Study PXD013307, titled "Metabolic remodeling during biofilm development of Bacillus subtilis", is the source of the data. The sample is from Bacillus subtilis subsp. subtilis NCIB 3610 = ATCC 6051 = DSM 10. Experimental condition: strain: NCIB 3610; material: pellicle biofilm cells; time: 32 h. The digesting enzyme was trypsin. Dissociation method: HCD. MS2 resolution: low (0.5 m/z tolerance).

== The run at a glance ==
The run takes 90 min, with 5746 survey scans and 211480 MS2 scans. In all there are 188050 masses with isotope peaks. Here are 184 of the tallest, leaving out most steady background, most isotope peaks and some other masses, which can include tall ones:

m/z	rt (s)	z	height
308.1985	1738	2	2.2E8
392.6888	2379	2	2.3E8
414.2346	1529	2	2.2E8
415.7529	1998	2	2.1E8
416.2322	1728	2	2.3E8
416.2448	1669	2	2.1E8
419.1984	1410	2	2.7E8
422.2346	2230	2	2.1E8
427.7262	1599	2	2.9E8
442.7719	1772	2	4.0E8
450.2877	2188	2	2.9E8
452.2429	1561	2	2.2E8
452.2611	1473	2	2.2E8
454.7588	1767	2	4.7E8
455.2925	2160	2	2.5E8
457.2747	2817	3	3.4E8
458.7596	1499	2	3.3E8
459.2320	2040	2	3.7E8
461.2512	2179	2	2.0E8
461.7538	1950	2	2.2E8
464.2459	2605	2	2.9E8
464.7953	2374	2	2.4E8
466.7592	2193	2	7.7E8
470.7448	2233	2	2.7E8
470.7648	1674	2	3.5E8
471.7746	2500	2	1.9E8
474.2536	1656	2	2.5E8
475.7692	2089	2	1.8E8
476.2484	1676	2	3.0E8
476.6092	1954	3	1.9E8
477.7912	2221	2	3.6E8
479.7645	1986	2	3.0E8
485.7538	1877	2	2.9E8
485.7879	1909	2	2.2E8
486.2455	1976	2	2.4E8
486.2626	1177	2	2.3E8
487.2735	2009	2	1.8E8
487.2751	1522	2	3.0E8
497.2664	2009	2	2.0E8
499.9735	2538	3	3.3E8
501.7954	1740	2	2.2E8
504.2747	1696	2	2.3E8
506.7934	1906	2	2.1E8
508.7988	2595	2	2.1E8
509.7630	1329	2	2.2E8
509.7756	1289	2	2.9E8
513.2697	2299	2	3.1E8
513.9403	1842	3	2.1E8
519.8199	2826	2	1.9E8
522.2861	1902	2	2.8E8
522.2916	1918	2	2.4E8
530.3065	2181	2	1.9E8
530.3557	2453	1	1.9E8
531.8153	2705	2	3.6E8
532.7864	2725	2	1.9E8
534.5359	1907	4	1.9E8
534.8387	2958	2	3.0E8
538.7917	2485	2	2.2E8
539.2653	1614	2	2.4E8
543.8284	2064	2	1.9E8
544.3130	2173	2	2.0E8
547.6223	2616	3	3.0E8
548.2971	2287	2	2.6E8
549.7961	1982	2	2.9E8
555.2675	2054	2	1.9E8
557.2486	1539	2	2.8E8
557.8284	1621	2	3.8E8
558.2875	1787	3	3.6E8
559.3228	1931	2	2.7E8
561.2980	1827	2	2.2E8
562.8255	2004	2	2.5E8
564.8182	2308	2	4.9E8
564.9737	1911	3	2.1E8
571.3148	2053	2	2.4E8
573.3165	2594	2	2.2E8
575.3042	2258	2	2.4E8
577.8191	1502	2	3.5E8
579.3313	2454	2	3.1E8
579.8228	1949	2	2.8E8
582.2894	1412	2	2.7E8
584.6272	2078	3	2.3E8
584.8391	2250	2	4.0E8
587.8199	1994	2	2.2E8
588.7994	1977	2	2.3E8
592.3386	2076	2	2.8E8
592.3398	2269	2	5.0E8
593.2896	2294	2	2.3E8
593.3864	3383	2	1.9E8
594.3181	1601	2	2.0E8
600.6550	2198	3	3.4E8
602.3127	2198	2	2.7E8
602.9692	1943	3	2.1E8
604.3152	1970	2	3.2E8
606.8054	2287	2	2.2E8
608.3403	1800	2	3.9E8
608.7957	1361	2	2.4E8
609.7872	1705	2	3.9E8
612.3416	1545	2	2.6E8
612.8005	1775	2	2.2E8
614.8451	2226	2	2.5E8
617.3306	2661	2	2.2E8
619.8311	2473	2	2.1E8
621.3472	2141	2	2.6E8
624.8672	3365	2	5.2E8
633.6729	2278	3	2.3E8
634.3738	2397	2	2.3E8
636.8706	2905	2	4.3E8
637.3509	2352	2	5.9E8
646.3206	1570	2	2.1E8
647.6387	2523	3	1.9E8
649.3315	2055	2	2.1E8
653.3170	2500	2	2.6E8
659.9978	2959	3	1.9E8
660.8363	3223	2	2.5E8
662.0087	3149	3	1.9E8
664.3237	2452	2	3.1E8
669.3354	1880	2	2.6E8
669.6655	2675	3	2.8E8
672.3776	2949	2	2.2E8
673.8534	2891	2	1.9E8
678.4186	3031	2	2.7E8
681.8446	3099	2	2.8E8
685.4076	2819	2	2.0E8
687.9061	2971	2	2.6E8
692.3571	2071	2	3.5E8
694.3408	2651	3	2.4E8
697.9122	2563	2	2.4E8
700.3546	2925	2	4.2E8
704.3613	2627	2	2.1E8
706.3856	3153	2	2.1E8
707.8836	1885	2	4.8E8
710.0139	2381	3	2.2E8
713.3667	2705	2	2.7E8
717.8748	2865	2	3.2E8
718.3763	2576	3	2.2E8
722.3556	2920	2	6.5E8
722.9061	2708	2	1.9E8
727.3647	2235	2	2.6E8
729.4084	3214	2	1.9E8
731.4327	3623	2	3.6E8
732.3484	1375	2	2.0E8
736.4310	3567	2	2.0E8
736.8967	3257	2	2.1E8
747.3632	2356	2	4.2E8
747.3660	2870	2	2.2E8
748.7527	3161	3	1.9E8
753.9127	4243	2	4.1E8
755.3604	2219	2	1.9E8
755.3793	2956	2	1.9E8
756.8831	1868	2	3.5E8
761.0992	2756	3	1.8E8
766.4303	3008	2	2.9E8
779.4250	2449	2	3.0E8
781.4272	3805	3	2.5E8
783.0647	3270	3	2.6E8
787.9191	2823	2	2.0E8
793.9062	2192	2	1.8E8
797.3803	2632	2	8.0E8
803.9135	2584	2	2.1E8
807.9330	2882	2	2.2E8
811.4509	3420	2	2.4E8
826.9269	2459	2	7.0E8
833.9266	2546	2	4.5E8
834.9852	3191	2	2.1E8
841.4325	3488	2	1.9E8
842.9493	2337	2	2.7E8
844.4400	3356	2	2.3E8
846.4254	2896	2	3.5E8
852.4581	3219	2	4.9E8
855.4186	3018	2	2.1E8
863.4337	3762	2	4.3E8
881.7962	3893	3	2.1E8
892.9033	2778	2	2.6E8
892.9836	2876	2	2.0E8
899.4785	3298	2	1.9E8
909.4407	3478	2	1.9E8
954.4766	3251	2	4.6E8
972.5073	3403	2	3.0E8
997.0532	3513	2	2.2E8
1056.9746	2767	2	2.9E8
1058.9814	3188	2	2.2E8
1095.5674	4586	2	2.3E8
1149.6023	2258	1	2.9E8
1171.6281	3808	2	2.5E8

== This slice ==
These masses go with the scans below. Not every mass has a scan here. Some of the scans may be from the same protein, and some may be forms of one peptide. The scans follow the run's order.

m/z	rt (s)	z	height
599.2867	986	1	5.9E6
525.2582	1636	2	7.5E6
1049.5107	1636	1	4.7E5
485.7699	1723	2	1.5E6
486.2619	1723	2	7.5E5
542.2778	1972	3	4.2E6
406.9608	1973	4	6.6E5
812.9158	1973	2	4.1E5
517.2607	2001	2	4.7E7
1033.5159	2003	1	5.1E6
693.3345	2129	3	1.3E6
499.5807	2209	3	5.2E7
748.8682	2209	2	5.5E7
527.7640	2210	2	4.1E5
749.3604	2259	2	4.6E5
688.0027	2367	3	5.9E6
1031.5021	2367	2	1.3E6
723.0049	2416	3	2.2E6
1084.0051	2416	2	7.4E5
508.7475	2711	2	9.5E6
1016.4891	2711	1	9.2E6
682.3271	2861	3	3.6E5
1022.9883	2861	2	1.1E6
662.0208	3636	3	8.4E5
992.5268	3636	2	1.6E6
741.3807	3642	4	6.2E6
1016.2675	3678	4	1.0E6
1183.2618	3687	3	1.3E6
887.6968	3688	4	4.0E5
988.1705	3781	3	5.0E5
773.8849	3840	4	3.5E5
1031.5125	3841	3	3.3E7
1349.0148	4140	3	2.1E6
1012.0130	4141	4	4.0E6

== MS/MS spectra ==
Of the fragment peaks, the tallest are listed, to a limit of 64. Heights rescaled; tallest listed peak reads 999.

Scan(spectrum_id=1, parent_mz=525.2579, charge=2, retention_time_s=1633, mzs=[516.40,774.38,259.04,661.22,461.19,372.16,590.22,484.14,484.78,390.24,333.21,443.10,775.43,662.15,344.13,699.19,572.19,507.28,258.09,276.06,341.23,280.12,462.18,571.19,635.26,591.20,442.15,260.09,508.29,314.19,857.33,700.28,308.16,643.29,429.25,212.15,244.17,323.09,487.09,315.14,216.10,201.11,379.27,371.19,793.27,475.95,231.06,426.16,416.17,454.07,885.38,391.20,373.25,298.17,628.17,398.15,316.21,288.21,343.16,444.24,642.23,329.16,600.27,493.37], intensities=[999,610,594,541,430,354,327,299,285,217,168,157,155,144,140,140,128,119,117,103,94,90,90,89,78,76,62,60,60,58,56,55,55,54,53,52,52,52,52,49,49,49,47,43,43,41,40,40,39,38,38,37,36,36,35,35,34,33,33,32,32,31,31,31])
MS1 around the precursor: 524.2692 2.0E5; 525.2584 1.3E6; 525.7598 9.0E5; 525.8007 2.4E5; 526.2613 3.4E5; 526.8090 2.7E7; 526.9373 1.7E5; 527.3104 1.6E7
Best hit: QM(+15.99)LAEAGWK - high
Source protein: Oligopeptide-binding protein AppA (appA, P42061)
Explained peaks:
516.40	prec-H2O²⁺
774.38	y7
259.04	b2-NH3
661.22	y6
461.19	y4
372.16	y3-H2O or b3-NH3
590.22	y5
390.24	y3
333.21	y2
443.10	b4-NH3
775.43	y7 iso1
662.15	y6 iso1
699.19	b7-H2O
572.19	b5-NH3
258.09	b2-H2O
276.06	b2
462.18	y4 iso1
571.19	b5-H2O
591.20	y5 iso1
442.15	b4-H2O
371.19	b3-H2O
885.38	b8-H2O
391.20	y3 iso1
642.23	b6-H2O

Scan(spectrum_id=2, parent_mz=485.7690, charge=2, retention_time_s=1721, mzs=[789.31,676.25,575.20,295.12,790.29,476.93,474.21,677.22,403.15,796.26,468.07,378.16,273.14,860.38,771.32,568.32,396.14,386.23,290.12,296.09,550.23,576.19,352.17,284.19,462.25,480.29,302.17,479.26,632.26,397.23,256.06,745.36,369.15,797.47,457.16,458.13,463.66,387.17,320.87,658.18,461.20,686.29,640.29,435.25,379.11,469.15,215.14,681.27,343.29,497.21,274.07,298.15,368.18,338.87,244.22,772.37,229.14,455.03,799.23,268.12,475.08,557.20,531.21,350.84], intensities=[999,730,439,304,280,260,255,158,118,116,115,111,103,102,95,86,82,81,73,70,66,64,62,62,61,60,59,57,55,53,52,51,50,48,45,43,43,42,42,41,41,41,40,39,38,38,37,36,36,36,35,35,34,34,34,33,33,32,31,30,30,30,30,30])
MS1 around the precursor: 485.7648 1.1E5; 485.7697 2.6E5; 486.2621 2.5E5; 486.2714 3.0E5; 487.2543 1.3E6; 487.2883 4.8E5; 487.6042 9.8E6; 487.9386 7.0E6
Best hit: unidentified

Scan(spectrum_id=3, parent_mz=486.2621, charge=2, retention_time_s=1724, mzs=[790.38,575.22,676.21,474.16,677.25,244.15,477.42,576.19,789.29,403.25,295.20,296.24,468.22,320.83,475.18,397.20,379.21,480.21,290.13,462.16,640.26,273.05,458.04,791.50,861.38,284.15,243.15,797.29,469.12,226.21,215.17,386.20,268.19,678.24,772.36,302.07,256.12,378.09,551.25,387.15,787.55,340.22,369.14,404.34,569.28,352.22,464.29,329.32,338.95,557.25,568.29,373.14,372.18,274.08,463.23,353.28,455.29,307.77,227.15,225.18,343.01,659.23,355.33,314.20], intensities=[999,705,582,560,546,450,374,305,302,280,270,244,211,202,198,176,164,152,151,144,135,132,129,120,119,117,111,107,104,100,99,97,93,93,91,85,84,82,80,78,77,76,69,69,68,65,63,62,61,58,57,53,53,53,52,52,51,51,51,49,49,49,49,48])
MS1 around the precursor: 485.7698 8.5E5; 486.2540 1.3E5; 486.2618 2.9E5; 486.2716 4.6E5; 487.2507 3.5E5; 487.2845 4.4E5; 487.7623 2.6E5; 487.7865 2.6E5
Best hit: (-17.03)-QALTTALDR - high
Source protein: Oligopeptide-binding protein AppA (appA, P42061)
Explained peaks:
575.22	y5
676.21	y6
474.16	y4
477.42	prec-H2O²⁺
576.19	y5 iso1
789.29	y7
403.25	y3
475.18	y4 iso1
397.20	b4
379.21	b4-H2O
480.21	b5-H2O
290.13	y2
273.05	y2-NH3
797.29	b8
386.20	y3-NH3 or y7-H2O²⁺
268.19	a3
772.36	y7-NH3
551.25	b6-H2O
369.14	a4
404.34	y3 iso1
569.28	b6
557.25	y5-H2O
659.23	y6-NH3

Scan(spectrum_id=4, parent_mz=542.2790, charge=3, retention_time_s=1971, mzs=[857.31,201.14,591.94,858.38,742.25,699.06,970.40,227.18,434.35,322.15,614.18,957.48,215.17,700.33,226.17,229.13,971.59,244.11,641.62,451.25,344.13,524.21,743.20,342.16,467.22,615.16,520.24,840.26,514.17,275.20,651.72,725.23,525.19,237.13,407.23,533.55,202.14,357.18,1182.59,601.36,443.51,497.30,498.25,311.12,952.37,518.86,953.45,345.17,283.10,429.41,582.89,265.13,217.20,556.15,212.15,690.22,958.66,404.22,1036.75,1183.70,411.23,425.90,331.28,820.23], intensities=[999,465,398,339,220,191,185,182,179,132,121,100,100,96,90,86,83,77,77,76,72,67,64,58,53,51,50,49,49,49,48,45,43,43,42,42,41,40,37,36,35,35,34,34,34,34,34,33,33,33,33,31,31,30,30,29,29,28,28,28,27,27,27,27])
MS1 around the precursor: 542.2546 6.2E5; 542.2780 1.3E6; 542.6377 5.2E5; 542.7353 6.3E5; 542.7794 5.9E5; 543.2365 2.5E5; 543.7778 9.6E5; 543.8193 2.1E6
Best hit: DIDVPKFEYNEKK - high
Source protein: Oligopeptide-binding protein AppA (appA, P42061)
Explained peaks:
201.14	a2
591.94	y9²⁺
699.06	y11²⁺
957.48	y7
229.13	b2
641.62	y10²⁺
344.13	b3
275.20	y2
1182.59	y9
958.66	y7 iso1
404.22	y3
1183.70	y9 iso1

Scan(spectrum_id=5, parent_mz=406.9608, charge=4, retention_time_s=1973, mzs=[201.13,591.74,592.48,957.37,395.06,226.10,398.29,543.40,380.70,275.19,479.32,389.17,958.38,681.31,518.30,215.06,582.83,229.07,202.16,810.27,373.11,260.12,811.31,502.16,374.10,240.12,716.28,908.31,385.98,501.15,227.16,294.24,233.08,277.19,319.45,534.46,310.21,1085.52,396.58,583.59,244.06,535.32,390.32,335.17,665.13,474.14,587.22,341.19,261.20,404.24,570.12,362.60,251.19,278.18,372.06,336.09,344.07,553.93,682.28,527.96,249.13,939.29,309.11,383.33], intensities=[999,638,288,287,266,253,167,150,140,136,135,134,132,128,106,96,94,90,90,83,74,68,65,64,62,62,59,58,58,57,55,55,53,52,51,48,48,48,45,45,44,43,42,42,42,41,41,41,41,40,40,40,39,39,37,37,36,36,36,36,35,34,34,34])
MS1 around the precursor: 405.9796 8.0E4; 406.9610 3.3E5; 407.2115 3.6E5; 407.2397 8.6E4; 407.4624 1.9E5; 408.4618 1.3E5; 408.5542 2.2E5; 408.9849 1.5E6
The same neutral mass as scan 4, in a different charge state and at about the same time. Shared peaks include that scan's b2, b3, y2, y3, y7 and y9²⁺.
Best hit: DIDVPKFEYNEKK - high
Source protein: Oligopeptide-binding protein AppA (appA, P42061)
Explained peaks:
201.13	a2
591.74	y9²⁺
957.37	y7
395.06	y9³⁺
543.40	y8²⁺
275.19	y2
479.32	y7²⁺
389.17	y9-H2O³⁺ or y9-NH3³⁺
958.38	y7 iso1
681.31	y5
518.30	y4
582.83	y9-H2O²⁺
229.07	b2
810.27	y6
1085.52	y8
341.19	y5²⁺
404.24	y3
344.07	b3
682.28	y5 iso1

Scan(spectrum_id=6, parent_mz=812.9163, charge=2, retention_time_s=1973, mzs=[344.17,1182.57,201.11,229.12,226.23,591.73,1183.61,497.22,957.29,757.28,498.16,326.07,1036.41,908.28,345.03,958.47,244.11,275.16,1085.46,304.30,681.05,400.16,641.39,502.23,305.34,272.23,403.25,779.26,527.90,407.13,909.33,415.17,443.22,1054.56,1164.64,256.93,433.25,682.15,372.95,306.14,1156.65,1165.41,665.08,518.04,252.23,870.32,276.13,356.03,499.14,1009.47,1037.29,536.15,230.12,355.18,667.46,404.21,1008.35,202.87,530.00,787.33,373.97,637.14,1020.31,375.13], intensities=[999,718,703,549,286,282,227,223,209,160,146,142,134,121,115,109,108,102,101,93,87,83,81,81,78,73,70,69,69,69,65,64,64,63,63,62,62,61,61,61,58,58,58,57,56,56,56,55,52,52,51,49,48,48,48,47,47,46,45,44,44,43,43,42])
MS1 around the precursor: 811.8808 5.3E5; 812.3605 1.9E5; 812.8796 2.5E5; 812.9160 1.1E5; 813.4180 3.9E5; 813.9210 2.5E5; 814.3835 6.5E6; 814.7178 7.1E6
Same neutral mass as scan 4, at another charge and at about the same time. Recurring here: that scan's b2, b3, y2, y7, y9, y9²⁺ and y10²⁺.
Best hit: DIDVPKFEYNEKK - high
Source protein: Oligopeptide-binding protein AppA (appA, P42061)
Explained peaks:
344.17	b3
1182.57	y9
201.11	a2
229.12	b2
591.73	y9²⁺
1183.61	y9 iso1
957.29	y7
326.07	b3-H2O
958.47	y7 iso1
275.16	y2
1085.46	y8
681.05	y5
641.39	y10²⁺
415.17	a4
443.22	b4
1164.64	y9-H2O

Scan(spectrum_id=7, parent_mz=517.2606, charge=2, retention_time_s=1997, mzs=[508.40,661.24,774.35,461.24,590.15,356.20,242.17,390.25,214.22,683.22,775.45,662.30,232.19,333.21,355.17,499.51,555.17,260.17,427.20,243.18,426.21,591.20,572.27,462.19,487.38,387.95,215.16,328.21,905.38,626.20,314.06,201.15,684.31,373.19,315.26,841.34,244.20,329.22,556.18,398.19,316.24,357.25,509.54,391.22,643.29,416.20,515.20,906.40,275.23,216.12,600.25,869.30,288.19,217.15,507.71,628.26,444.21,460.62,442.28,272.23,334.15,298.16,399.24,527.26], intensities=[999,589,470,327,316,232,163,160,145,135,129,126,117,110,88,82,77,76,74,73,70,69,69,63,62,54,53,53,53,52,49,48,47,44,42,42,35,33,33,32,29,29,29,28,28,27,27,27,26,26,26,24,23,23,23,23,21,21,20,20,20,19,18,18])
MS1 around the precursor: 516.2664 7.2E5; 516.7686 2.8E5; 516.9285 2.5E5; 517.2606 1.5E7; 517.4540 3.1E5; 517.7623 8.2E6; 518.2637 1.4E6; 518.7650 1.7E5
Relative to scan 1, this peptide measures about 15.99 Da lighter. Shared peaks include that scan's y2, y3, y4, y5, y6 and y7. Moved by the same mass: scan 1's b2 to 260.17.
Best hit: QMLAEAGWK - high
Source protein: Oligopeptide-binding protein AppA (appA, P42061)
Explained peaks:
508.40	prec-H2O²⁺
661.24	y6
774.35	y7
461.24	y4
590.15	y5
356.20	b3-NH3
242.17	b2-H2O
390.25	y3
683.22	b7-H2O
775.45	y7 iso1
662.30	y6 iso1
232.19	a2
333.21	y2
355.17	b3-H2O
555.17	b5-H2O
260.17	b2
427.20	b4-NH3
426.21	b4-H2O
591.20	y5 iso1
572.27	y5-H2O
462.19	y4 iso1
905.38	y8
626.20	b6-H2O
357.25	b3-NH3 iso1
391.22	y3 iso1
643.29	y6-H2O
906.40	y8 iso1
869.30	b8-H2O

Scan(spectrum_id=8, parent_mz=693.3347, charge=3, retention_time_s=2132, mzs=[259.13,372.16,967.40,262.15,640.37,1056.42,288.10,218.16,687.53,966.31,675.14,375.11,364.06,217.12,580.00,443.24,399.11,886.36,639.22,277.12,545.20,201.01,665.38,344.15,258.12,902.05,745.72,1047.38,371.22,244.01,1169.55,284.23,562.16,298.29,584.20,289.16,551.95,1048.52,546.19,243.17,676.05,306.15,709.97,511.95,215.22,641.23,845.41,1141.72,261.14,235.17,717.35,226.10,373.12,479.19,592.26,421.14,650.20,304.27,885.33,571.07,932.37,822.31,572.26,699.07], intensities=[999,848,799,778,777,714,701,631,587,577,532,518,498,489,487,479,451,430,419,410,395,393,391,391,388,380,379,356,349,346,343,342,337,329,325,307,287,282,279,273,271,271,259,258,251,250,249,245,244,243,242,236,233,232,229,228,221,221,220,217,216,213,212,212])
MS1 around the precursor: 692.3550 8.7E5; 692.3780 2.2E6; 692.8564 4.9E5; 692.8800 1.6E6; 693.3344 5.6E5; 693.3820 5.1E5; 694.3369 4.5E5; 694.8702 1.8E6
Best hit: QM(+15.99)LAEAGWKDTNGDGILDK - high
Source protein: Oligopeptide-binding protein AppA (appA, P42061)
Explained peaks:
262.15	y2
687.53	prec-H2O³⁺
966.31	b18²⁺
375.11	y3
545.20	y5
902.05	y17²⁺
745.72	y14²⁺
1047.38	y10
1048.52	y10 iso1
709.97	y13²⁺ or b13²⁺
845.41	y16²⁺
717.35	y7 or b7
885.33	b8-H2O
571.07	b5-H2O
932.37	y9

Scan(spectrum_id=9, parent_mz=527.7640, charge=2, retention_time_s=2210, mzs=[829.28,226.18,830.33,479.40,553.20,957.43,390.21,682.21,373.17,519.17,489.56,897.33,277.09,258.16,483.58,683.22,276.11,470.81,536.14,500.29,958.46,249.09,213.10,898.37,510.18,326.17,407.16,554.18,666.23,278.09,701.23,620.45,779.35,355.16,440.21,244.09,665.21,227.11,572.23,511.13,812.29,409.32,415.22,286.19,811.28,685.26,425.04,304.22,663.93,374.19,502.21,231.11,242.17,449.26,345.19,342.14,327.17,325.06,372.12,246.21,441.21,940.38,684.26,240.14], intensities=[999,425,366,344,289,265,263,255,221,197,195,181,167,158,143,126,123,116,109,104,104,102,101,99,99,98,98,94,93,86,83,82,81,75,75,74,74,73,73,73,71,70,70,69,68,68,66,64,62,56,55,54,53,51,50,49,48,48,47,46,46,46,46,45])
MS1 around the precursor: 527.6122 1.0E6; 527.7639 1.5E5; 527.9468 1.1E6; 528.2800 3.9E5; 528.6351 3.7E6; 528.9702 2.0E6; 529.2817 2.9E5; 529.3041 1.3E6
Best hit: PKFEYNEK - high
Source protein: Oligopeptide-binding protein AppA (appA, P42061)
Explained peaks:
829.28	y6
226.18	b2
830.33	y6 iso1
479.40	y7²⁺
553.20	y4
957.43	y7
390.21	y3
682.21	y5
373.17	b3
277.09	y4²⁺
258.16	y2-H2O
683.22	y5 iso1
276.11	y2
958.46	y7 iso1
554.18	y4 iso1
779.35	b6
355.16	b3-H2O
812.29	y6-NH3
415.22	y6²⁺
811.28	y6-H2O
374.19	b3 iso1
502.21	b4
345.19	a3
372.12	y3-H2O
940.38	y7-NH3

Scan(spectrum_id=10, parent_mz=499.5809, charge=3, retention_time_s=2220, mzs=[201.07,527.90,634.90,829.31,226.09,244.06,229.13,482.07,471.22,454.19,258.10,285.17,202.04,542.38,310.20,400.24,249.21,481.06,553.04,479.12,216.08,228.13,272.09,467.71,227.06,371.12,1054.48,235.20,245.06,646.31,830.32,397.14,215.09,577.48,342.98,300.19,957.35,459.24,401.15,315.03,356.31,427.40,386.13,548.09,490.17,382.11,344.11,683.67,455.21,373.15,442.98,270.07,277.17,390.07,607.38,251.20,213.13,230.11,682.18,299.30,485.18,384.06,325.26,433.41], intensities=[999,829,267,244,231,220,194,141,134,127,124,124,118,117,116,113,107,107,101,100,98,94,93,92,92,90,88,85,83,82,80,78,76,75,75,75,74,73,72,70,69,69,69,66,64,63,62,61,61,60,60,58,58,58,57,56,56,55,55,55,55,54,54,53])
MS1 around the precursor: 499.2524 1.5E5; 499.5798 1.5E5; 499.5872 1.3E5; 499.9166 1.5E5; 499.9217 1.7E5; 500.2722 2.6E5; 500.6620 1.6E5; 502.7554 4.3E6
Relative to scan 5, the neutral mass is about 128.09 Da lighter. The peaks in common include scan 5's b2. Shifted by that mass, divided by the ion's charge: scan 5's y4 to 390.07 (y3 here), y5 to 553.04 (y4 here), y5²⁺ to 277.17 (y4²⁺ here), y6 to 682.18 (y5 here), y7 to 829.31 (y6 here).
Best hit: DIDVPKFEYNEK - high
Source protein: Oligopeptide-binding protein AppA (appA, P42061)
Explained peaks:
201.07	a2
527.90	y8²⁺
634.90	y10²⁺
829.31	y6
229.13	b2
258.10	y2-H2O
553.04	y4
479.12	y7²⁺
1054.48	y8
830.32	y6 iso1
577.48	y9²⁺
957.35	y7
373.15	y3-NH3
277.17	y4²⁺
390.07	y3
682.18	y5

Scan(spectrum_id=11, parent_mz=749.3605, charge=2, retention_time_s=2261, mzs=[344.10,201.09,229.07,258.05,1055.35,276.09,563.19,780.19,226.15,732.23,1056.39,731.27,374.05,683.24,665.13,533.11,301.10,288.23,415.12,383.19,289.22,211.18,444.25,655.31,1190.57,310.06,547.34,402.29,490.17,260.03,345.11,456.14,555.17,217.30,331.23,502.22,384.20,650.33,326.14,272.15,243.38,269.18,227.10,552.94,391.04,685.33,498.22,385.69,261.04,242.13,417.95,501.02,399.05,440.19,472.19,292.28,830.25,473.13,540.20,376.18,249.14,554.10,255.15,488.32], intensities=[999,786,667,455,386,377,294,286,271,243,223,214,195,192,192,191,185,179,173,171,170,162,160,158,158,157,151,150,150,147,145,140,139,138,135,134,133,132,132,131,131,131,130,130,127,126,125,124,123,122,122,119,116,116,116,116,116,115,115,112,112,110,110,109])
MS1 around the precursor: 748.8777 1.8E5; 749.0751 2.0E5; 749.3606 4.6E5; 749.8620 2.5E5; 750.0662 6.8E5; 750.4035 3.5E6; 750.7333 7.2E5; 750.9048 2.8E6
Relative to scan 5, the neutral mass is about 127.11 Da lighter. The peaks in common include that scan's b2 and b3. Shifted by that mass: scan 5's y4 to 391.04 (y3 here), y6 to 683.24 (y5 here), y7 to 830.25 (y6 here).
Best hit: DIDVPKFEYN(+0.98)EK - high
Source protein: Oligopeptide-binding protein AppA (appA, P42061)
Explained peaks:
344.10	b3
201.09	a2
229.07	b2
1055.35	y8
276.09	y2
1056.39	y8 iso1
683.24	y5
415.12	a4
650.33	b6-H2O
326.14	b3-H2O
391.04	y3
830.25	y6
540.20	b5

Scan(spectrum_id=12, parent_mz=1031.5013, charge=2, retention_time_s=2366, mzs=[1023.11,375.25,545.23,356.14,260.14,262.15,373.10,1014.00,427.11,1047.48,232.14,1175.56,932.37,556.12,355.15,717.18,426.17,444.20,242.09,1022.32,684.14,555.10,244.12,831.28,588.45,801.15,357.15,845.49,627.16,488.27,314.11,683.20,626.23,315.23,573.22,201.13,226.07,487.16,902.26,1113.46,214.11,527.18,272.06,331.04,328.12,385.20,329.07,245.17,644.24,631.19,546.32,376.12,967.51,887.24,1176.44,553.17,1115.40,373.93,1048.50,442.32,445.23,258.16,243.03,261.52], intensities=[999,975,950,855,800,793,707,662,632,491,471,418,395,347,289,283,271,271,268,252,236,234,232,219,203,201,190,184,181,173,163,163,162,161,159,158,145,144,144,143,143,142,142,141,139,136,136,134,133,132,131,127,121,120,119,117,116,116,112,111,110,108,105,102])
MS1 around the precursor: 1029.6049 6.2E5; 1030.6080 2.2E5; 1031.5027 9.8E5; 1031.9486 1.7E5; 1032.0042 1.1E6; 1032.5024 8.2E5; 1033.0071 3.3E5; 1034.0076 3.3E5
Against scan 8, the neutral mass is about 15.99 Da lighter. The peaks in common include scan 8's y2, y3, y5, y9, y10 and y16²⁺.
Best hit: QMLAEAGWKDTNGDGILDK - high
Source protein: Oligopeptide-binding protein AppA (appA, P42061)
Explained peaks:
375.25	y3
545.23	y5
356.14	b3-NH3
260.14	b2
262.15	y2
373.10	b3
427.11	b4-NH3
1047.48	y10
232.14	a2
1175.56	y11
932.37	y9
556.12	b5-NH3
355.15	b3-H2O
717.18	y7
426.17	b4-H2O
444.20	b4
242.09	b2-H2O
1022.32	prec-H2O²⁺
684.14	b7-NH3
555.10	b5-H2O
244.12	y2-H2O
831.28	y8
588.45	y11²⁺
357.15	b3-NH3 iso1
845.49	y16²⁺
627.16	b6-NH3
488.27	y4
683.20	b7-H2O
626.23	b6-H2O
573.22	b5
1113.46	b10-NH3
644.24	b6
546.32	y5 iso1
376.12	y3 iso1
967.51	y18²⁺
887.24	b8
1176.44	y11 iso1
373.93	b3 iso1
1048.50	y10 iso1
445.23	b4 iso1

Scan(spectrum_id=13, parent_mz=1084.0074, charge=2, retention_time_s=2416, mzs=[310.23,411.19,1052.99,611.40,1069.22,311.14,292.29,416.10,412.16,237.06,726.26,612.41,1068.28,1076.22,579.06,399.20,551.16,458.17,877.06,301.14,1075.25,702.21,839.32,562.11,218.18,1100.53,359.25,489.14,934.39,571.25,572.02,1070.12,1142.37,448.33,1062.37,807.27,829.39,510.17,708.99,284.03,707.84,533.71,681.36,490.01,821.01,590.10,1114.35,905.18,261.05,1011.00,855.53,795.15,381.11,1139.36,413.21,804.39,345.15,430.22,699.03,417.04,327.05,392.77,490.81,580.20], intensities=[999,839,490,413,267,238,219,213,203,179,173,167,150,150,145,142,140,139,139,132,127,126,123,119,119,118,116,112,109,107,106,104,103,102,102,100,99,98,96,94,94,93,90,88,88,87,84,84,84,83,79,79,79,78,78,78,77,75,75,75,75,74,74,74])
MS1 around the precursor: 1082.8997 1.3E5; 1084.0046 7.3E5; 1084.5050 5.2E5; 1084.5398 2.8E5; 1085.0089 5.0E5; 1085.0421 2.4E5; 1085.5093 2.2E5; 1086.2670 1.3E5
Best hit: ANDDYFEGRPYLDTVTYK - high
Source protein: Oligopeptide-binding protein AppA (appA, P42061)
Explained peaks:
310.23	y2
411.19	y3
611.40	y5
416.10	b4
412.16	y3 iso1
726.26	b6 or y6
612.41	y5 iso1
1068.28	b9
579.06	b5
399.20	b4-NH3
551.16	a5
301.14	b3
1075.25	prec-H2O²⁺
839.32	y7
562.11	b5-NH3
510.17	y4
284.03	b3-NH3
855.53	b7
795.15	y13²⁺
417.04	b4 iso1
580.20	b5 iso1

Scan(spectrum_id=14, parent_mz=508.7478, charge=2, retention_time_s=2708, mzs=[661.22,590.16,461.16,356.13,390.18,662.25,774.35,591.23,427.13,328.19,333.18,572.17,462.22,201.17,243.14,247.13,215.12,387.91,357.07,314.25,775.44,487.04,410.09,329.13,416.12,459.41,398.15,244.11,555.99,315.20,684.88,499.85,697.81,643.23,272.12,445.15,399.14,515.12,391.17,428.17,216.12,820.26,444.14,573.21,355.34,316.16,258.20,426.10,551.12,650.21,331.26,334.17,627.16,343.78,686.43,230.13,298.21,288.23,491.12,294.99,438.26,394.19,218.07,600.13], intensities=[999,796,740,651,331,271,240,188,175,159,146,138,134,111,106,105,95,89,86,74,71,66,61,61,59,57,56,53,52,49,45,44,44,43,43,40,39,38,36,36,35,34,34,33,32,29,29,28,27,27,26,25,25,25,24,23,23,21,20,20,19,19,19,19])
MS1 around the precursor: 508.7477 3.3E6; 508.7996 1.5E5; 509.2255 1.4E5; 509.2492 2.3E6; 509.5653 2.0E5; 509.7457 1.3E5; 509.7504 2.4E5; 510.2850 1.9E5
Relative to scan 7, the neutral mass is about 17.03 Da lighter. Shared peaks include that scan's y2, y3, y4, y5, y6 and y7. Shifted by that mass: scan 7's b2 to 243.14.
Best hit: (-17.03)-QMLAEAGWK - high
Source protein: Oligopeptide-binding protein AppA (appA, P42061)
Explained peaks:
661.22	y6
590.16	y5
461.16	y4
356.13	b3
390.18	y3
662.25	y6 iso1
774.35	y7
591.23	y5 iso1
427.13	b4
328.19	a3
333.18	y2
572.17	y5-H2O
462.22	y4 iso1
243.14	b2
215.12	a2
387.91	y7²⁺
357.07	b3 iso1
775.44	y7 iso1
410.09	b4-NH3
643.23	y6-H2O
391.17	y3 iso1
428.17	b4 iso1
627.16	b6

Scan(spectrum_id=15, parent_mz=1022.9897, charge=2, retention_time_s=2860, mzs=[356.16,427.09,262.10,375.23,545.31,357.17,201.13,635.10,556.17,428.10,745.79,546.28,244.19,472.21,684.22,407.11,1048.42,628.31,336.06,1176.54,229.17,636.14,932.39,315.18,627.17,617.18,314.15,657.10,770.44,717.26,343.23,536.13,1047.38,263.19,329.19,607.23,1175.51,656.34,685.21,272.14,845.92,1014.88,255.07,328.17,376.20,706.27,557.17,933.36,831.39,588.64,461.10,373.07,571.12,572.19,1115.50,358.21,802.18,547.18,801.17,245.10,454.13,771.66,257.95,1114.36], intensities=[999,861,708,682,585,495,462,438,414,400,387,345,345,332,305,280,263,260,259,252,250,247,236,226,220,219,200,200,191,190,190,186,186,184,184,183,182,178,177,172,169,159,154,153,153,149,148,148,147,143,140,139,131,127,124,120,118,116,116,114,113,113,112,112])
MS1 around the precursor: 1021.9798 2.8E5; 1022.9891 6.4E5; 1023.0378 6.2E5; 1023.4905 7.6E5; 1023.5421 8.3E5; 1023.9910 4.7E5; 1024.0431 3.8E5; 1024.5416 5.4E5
Relative to scan 12, this peptide measures about 17.02 Da lighter. The peaks in common include that scan's y2, y3, y5, y7, y8, y9, y10 and y11. Moved by the same mass: scan 12's b3 to 356.16, b4 to 427.09, b5 to 556.17, b6 to 627.17.
Best hit: (-17.03)-QMLAEAGWKDTNGDGILDK - high
Source protein: Oligopeptide-binding protein AppA (appA, P42061)
Explained peaks:
356.16	b3
427.09	b4
262.10	y2
375.23	y3
545.31	y5
556.17	b5
745.79	y14²⁺
684.22	b7
932.39	y9
627.17	b6
717.26	y7
1047.38	y10
1175.51	y11
685.21	b7 iso1
328.17	a3
376.20	y3 iso1
557.17	b5 iso1
933.36	y9 iso1
831.39	y8

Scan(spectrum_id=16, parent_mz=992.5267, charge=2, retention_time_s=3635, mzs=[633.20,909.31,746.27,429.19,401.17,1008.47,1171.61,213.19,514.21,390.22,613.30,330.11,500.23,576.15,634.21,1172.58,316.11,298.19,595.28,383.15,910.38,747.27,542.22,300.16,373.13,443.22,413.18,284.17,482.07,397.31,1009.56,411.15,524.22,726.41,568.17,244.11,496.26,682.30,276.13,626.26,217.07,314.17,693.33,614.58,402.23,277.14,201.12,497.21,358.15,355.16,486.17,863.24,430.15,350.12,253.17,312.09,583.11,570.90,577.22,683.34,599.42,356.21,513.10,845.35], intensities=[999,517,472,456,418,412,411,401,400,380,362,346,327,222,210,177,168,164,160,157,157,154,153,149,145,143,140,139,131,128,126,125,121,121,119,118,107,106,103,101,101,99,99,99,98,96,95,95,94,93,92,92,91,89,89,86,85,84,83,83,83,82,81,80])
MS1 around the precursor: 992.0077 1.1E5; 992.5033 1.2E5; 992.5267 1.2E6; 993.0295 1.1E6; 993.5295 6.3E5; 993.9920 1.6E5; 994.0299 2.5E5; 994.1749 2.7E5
Best hit: IVTDLALSYVYIGWNEK - high
Source protein: Oligopeptide-binding protein AppA (appA, P42061)
Explained peaks:
633.20	y5
909.31	y7
746.27	y6
429.19	b4
401.17	a4
1008.47	y8
1171.61	y9
213.19	b2
514.21	a5
390.22	y3
613.30	b6
576.15	y4
634.21	y5 iso1
1172.58	y9 iso1
595.28	b6-H2O
910.38	y7 iso1
747.27	y6 iso1
542.22	b5
373.13	y3-NH3
1009.56	y8 iso1
411.15	b4-H2O
524.22	b5-H2O
726.41	b7
276.13	y2
314.17	b3
430.15	b4 iso1
577.22	y4 iso1

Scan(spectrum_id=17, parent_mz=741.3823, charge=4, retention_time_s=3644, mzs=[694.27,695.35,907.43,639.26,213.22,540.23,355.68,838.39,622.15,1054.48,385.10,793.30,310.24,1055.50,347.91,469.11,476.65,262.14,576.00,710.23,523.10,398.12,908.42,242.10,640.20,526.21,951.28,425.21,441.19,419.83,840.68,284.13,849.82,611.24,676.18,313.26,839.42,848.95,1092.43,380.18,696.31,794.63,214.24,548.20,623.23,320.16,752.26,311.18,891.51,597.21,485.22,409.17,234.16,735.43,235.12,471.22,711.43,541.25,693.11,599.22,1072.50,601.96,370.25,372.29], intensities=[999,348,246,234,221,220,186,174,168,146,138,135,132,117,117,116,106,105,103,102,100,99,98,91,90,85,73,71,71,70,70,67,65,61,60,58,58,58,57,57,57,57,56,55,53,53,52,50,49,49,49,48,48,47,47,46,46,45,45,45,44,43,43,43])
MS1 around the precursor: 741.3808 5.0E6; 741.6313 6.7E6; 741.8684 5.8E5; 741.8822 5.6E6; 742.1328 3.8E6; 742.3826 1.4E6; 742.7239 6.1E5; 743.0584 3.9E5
Best hit: VIPDANAAVAQLQAGDINFFNVPATDYK - fairly high
Source protein: Oligopeptide-binding protein AppA (appA, P42061)
Explained peaks:
694.27	y6
695.35	y6 iso1
907.43	y8
213.22	b2 or y3²⁺
1054.48	y9
793.30	y7
310.24	y2 or b3
1055.50	y9 iso1
347.91	y6²⁺
710.23	b15²⁺
908.42	y8 iso1
526.21	y4
752.26	b8
597.21	y5
735.43	b8-NH3

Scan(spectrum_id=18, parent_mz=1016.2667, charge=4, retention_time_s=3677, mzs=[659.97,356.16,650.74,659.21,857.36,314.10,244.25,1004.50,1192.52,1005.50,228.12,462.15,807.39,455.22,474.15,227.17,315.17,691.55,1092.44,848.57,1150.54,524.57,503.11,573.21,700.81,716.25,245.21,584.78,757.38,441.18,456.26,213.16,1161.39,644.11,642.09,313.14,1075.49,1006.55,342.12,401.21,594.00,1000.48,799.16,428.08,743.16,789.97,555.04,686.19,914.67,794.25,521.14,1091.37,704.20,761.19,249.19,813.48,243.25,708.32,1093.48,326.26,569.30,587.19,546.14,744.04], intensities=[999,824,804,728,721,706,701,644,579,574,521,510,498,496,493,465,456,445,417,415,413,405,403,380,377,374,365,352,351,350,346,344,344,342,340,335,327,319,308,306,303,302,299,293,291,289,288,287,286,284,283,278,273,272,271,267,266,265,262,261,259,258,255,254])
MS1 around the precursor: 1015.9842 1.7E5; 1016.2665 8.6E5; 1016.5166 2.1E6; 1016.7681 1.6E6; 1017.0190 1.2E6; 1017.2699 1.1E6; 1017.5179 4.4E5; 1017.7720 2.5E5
Best hit: QALTTALDRESIVSQVLDGDGEVAYIPESPLSWNYPK - fairly high
Source protein: Oligopeptide-binding protein AppA (appA, P42061)
Explained peaks:
244.25	y2
1004.50	y8
807.39	b15²⁺
1150.54	b22²⁺
313.14	b3
594.00	b11²⁺
794.25	y6
521.14	y4
1091.37	y9
569.30	b6-NH3
546.14	y9²⁺

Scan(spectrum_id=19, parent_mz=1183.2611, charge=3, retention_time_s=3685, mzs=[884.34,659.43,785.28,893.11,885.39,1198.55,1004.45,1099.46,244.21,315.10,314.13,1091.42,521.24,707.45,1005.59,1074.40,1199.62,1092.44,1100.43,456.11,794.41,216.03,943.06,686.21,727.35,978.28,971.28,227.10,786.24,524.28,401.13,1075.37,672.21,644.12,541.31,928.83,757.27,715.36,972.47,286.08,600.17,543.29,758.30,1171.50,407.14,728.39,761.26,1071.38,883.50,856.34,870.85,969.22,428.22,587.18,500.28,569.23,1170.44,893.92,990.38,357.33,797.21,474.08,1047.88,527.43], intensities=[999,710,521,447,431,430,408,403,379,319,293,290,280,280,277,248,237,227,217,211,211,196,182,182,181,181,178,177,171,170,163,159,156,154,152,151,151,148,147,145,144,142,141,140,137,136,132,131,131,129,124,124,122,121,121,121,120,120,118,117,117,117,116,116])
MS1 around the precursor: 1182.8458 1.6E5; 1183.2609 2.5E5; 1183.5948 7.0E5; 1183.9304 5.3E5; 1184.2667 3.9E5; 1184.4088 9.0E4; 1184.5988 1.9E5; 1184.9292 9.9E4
Against scan 18, the neutral mass is about 514.28 Da lighter. The peaks in common include scan 18's y2, y4, y6, y8 and y9. Moved by the same mass, divided by the ion's charge: scan 18's b22²⁺ to 893.11 (b17²⁺ here).
Best hit: ALDRESIVSQVLDGDGEVAYIPESPLSWNYPK - high
Source protein: Oligopeptide-binding protein AppA (appA, P42061)
Explained peaks:
884.34	b8
659.43	y11²⁺
785.28	b7
893.11	b17²⁺
885.39	b8 iso1
1198.55	b11
1004.45	y8
1099.46	b10
244.21	y2
1091.42	y9
521.24	y4
707.45	y5
1005.59	y8 iso1
1074.40	y9-NH3
1199.62	b11 iso1
1092.44	y9 iso1
1100.43	b10 iso1
456.11	b4
794.41	y6
978.28	b19²⁺
971.28	b9
227.10	y2-NH3
786.24	b7 iso1
1075.37	y9-NH3 iso1
672.21	b6
407.14	y3

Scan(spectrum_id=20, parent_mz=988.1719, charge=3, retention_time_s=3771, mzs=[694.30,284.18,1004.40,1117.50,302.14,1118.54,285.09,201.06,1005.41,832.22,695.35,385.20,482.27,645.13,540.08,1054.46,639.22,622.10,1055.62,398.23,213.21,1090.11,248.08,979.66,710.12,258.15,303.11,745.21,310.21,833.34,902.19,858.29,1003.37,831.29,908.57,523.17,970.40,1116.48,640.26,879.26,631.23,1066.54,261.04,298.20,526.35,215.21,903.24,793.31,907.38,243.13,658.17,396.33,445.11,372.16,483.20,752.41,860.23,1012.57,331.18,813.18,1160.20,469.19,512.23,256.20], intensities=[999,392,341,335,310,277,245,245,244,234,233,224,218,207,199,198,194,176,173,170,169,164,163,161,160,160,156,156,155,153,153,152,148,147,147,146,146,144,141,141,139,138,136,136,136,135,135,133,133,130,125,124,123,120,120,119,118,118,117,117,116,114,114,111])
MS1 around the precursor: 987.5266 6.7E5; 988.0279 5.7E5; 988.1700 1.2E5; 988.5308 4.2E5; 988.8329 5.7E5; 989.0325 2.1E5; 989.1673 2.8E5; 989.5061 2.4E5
The same neutral mass as scan 17, at another charge, but 2 min later. The peaks in common include scan 17's b8, y4, y6, y7, y8 and y9.
Best hit: VIPDANAAVAQLQAGDINFFNVPATDYK - fairly high
Source protein: Oligopeptide-binding protein AppA (appA, P42061)
Explained peaks:
694.30	y6
695.35	y6 iso1
1054.46	y9
213.21	b2 or y3²⁺
310.21	y2 or b3
526.35	y4
793.31	y7
907.38	y8
752.41	b8

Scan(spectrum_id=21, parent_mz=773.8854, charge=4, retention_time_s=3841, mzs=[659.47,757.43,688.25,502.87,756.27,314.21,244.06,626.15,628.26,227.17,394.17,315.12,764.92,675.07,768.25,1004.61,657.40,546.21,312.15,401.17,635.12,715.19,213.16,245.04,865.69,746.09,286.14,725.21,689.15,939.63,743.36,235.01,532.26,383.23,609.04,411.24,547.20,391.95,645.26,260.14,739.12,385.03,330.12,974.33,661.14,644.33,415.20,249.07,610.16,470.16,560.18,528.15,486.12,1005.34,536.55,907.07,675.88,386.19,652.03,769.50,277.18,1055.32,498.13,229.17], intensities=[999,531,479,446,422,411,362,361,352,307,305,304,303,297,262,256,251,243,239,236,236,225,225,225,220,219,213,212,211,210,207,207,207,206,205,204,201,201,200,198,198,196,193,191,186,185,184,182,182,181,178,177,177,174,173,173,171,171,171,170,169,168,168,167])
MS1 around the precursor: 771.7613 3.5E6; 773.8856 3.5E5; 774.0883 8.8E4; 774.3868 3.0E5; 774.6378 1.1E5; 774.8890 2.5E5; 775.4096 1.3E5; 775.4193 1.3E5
Against scan 19, the neutral mass is about 455.25 Da lighter. Recurring here: that scan's y2, y8 and y11²⁺. Moved by the same mass: that scan's b7 to 330.12 (b3 here), b10 to 644.33 (b6 here), b11 to 743.36 (b7 here).
Best hit: ESIVSQVLDGDGEVAYIPESPLSWNYPK - fairly high
Source protein: Oligopeptide-binding protein AppA (appA, P42061)
Explained peaks:
659.47	y11²⁺
502.87	y8²⁺
244.06	y2
1004.61	y8
312.15	b3-H2O
715.19	b14²⁺
743.36	b7
411.24	b4-H2O
330.12	b3
644.33	b6
769.50	prec-H2O⁴⁺

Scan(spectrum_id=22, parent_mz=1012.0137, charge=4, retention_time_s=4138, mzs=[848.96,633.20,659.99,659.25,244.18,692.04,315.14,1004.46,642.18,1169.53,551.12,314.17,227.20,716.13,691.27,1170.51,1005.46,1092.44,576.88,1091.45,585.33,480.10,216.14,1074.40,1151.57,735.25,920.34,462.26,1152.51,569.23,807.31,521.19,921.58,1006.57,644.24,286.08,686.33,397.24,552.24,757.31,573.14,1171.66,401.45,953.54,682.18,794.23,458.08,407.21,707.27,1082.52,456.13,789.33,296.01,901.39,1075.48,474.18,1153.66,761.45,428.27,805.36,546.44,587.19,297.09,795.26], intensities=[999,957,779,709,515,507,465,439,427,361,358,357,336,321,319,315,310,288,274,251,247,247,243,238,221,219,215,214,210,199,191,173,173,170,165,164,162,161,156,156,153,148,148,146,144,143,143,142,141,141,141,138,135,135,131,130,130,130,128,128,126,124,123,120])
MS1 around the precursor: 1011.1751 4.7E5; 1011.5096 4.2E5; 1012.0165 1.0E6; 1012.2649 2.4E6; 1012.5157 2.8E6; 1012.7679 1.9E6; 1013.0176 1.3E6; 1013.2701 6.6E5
Compared with scan 18, this peptide measures about 17.01 Da lighter. Shared peaks include scan 18's y2, y4, y6, y8, y9 and y9²⁺. Moved by the same mass, divided by the ion's charge: that scan's b3 to 296.01, b11²⁺ to 585.33.
Best hit: (-17.03)-QALTTALDRESIVSQVLDGDGEVAYIPESPLSWNYPK - high
Source protein: Oligopeptide-binding protein AppA (appA, P42061)
Explained peaks:
659.25	y11²⁺
244.18	y2
1004.46	y8
1169.53	b11
716.13	y12²⁺
691.27	b13²⁺
1170.51	b11 iso1
1005.46	y8 iso1
1091.45	y9
585.33	b11²⁺
1074.40	y9-NH3
1151.57	b11-H2O
569.23	b6
521.19	y4
397.24	b4
953.54	b9
794.23	y6
407.21	y3
707.27	y5
1082.52	b10
296.01	b3
1075.48	y9-NH3 iso1
546.44	y9²⁺

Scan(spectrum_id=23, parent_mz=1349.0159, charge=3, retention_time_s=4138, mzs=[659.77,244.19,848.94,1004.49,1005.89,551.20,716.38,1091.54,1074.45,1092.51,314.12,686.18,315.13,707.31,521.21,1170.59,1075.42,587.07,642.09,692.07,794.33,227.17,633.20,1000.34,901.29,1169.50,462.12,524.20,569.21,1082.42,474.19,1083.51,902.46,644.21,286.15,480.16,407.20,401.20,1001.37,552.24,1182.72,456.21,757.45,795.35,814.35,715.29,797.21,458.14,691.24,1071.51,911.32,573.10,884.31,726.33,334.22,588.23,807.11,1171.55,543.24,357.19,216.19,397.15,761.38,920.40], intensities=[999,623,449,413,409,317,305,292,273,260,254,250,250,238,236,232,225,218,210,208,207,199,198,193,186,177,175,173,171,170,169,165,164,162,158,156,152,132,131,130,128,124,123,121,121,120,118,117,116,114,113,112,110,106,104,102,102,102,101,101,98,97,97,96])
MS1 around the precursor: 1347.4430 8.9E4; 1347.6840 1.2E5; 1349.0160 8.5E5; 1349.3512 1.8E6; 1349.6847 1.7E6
The same neutral mass as scan 22, in a different charge state and at about the same time. Shared peaks include that scan's b11, y2, y3, y4, y5, y6, y8 and y9.
Best hit: (-17.03)-QALTTALDRESIVSQVLDGDGEVAYIPESPLSWNYPK - fairly high
Source protein: Oligopeptide-binding protein AppA (appA, P42061)
Explained peaks:
659.77	y11²⁺
244.19	y2
848.94	b16²⁺
1004.49	y8
551.20	b6-H2O
1091.54	y9
1074.45	y9-NH3
707.31	y5
521.21	y4
1075.42	y9-NH3 iso1
794.33	y6
1169.50	b11
569.21	b6
407.20	y3
795.35	y6 iso1
397.15	b4

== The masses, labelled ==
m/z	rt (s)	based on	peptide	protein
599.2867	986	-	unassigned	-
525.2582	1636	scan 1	QM(+15.99)LAEAGWK	appA
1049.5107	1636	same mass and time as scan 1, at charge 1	QM(+15.99)LAEAGWK	appA
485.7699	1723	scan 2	unassigned	-
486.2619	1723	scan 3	(-17.03)-QALTTALDR	appA
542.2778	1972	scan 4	DIDVPKFEYNEKK	appA
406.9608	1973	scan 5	DIDVPKFEYNEKK	appA
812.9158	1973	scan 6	DIDVPKFEYNEKK	appA
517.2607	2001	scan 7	QMLAEAGWK	appA
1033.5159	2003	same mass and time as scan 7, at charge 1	QMLAEAGWK	appA
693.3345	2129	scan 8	QM(+15.99)LAEAGWKDTNGDGILDK	appA
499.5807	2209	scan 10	DIDVPKFEYNEK	appA
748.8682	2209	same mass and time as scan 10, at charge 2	DIDVPKFEYNEK	appA
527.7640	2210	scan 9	PKFEYNEK	appA
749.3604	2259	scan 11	DIDVPKFEYN(+0.98)EK	appA
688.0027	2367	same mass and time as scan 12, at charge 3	QMLAEAGWKDTNGDGILDK	appA
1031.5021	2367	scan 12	QMLAEAGWKDTNGDGILDK	appA
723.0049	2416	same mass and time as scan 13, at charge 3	ANDDYFEGRPYLDTVTYK	appA
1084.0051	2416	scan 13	ANDDYFEGRPYLDTVTYK	appA
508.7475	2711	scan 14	(-17.03)-QMLAEAGWK	appA
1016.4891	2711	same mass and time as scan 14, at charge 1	(-17.03)-QMLAEAGWK	appA
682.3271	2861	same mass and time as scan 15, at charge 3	(-17.03)-QMLAEAGWKDTNGDGILDK	appA
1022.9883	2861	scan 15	(-17.03)-QMLAEAGWKDTNGDGILDK	appA
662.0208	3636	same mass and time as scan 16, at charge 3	IVTDLALSYVYIGWNEK	appA
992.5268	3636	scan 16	IVTDLALSYVYIGWNEK	appA
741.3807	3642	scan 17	VIPDANAAVAQLQAGDINFFNVPATDYK	appA
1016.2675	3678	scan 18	QALTTALDRESIVSQVLDGDGEVAYIPESPLSWNYPK	appA
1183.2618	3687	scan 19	ALDRESIVSQVLDGDGEVAYIPESPLSWNYPK	appA
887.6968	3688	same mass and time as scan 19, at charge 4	ALDRESIVSQVLDGDGEVAYIPESPLSWNYPK	appA
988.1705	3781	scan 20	VIPDANAAVAQLQAGDINFFNVPATDYK	appA
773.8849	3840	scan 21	ESIVSQVLDGDGEVAYIPESPLSWNYPK	appA
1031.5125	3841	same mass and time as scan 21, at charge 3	ESIVSQVLDGDGEVAYIPESPLSWNYPK	appA
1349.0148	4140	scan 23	(-17.03)-QALTTALDRESIVSQVLDGDGEVAYIPESPLSWNYPK	appA
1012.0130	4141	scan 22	(-17.03)-QALTTALDRESIVSQVLDGDGEVAYIPESPLSWNYPK	appA

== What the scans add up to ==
- Scans 1, 3, 4, 5, 6, 7, 8, 9, 10, 11, 12, 13, 14, 15, 16, 17, 18, 19, 20, 21, 22 and 23: 12 peptides of Oligopeptide-binding protein AppA (appA, P42061). These scans cover residues 226-271, 281-297, 308-357 and 360-378 of its 543 residues.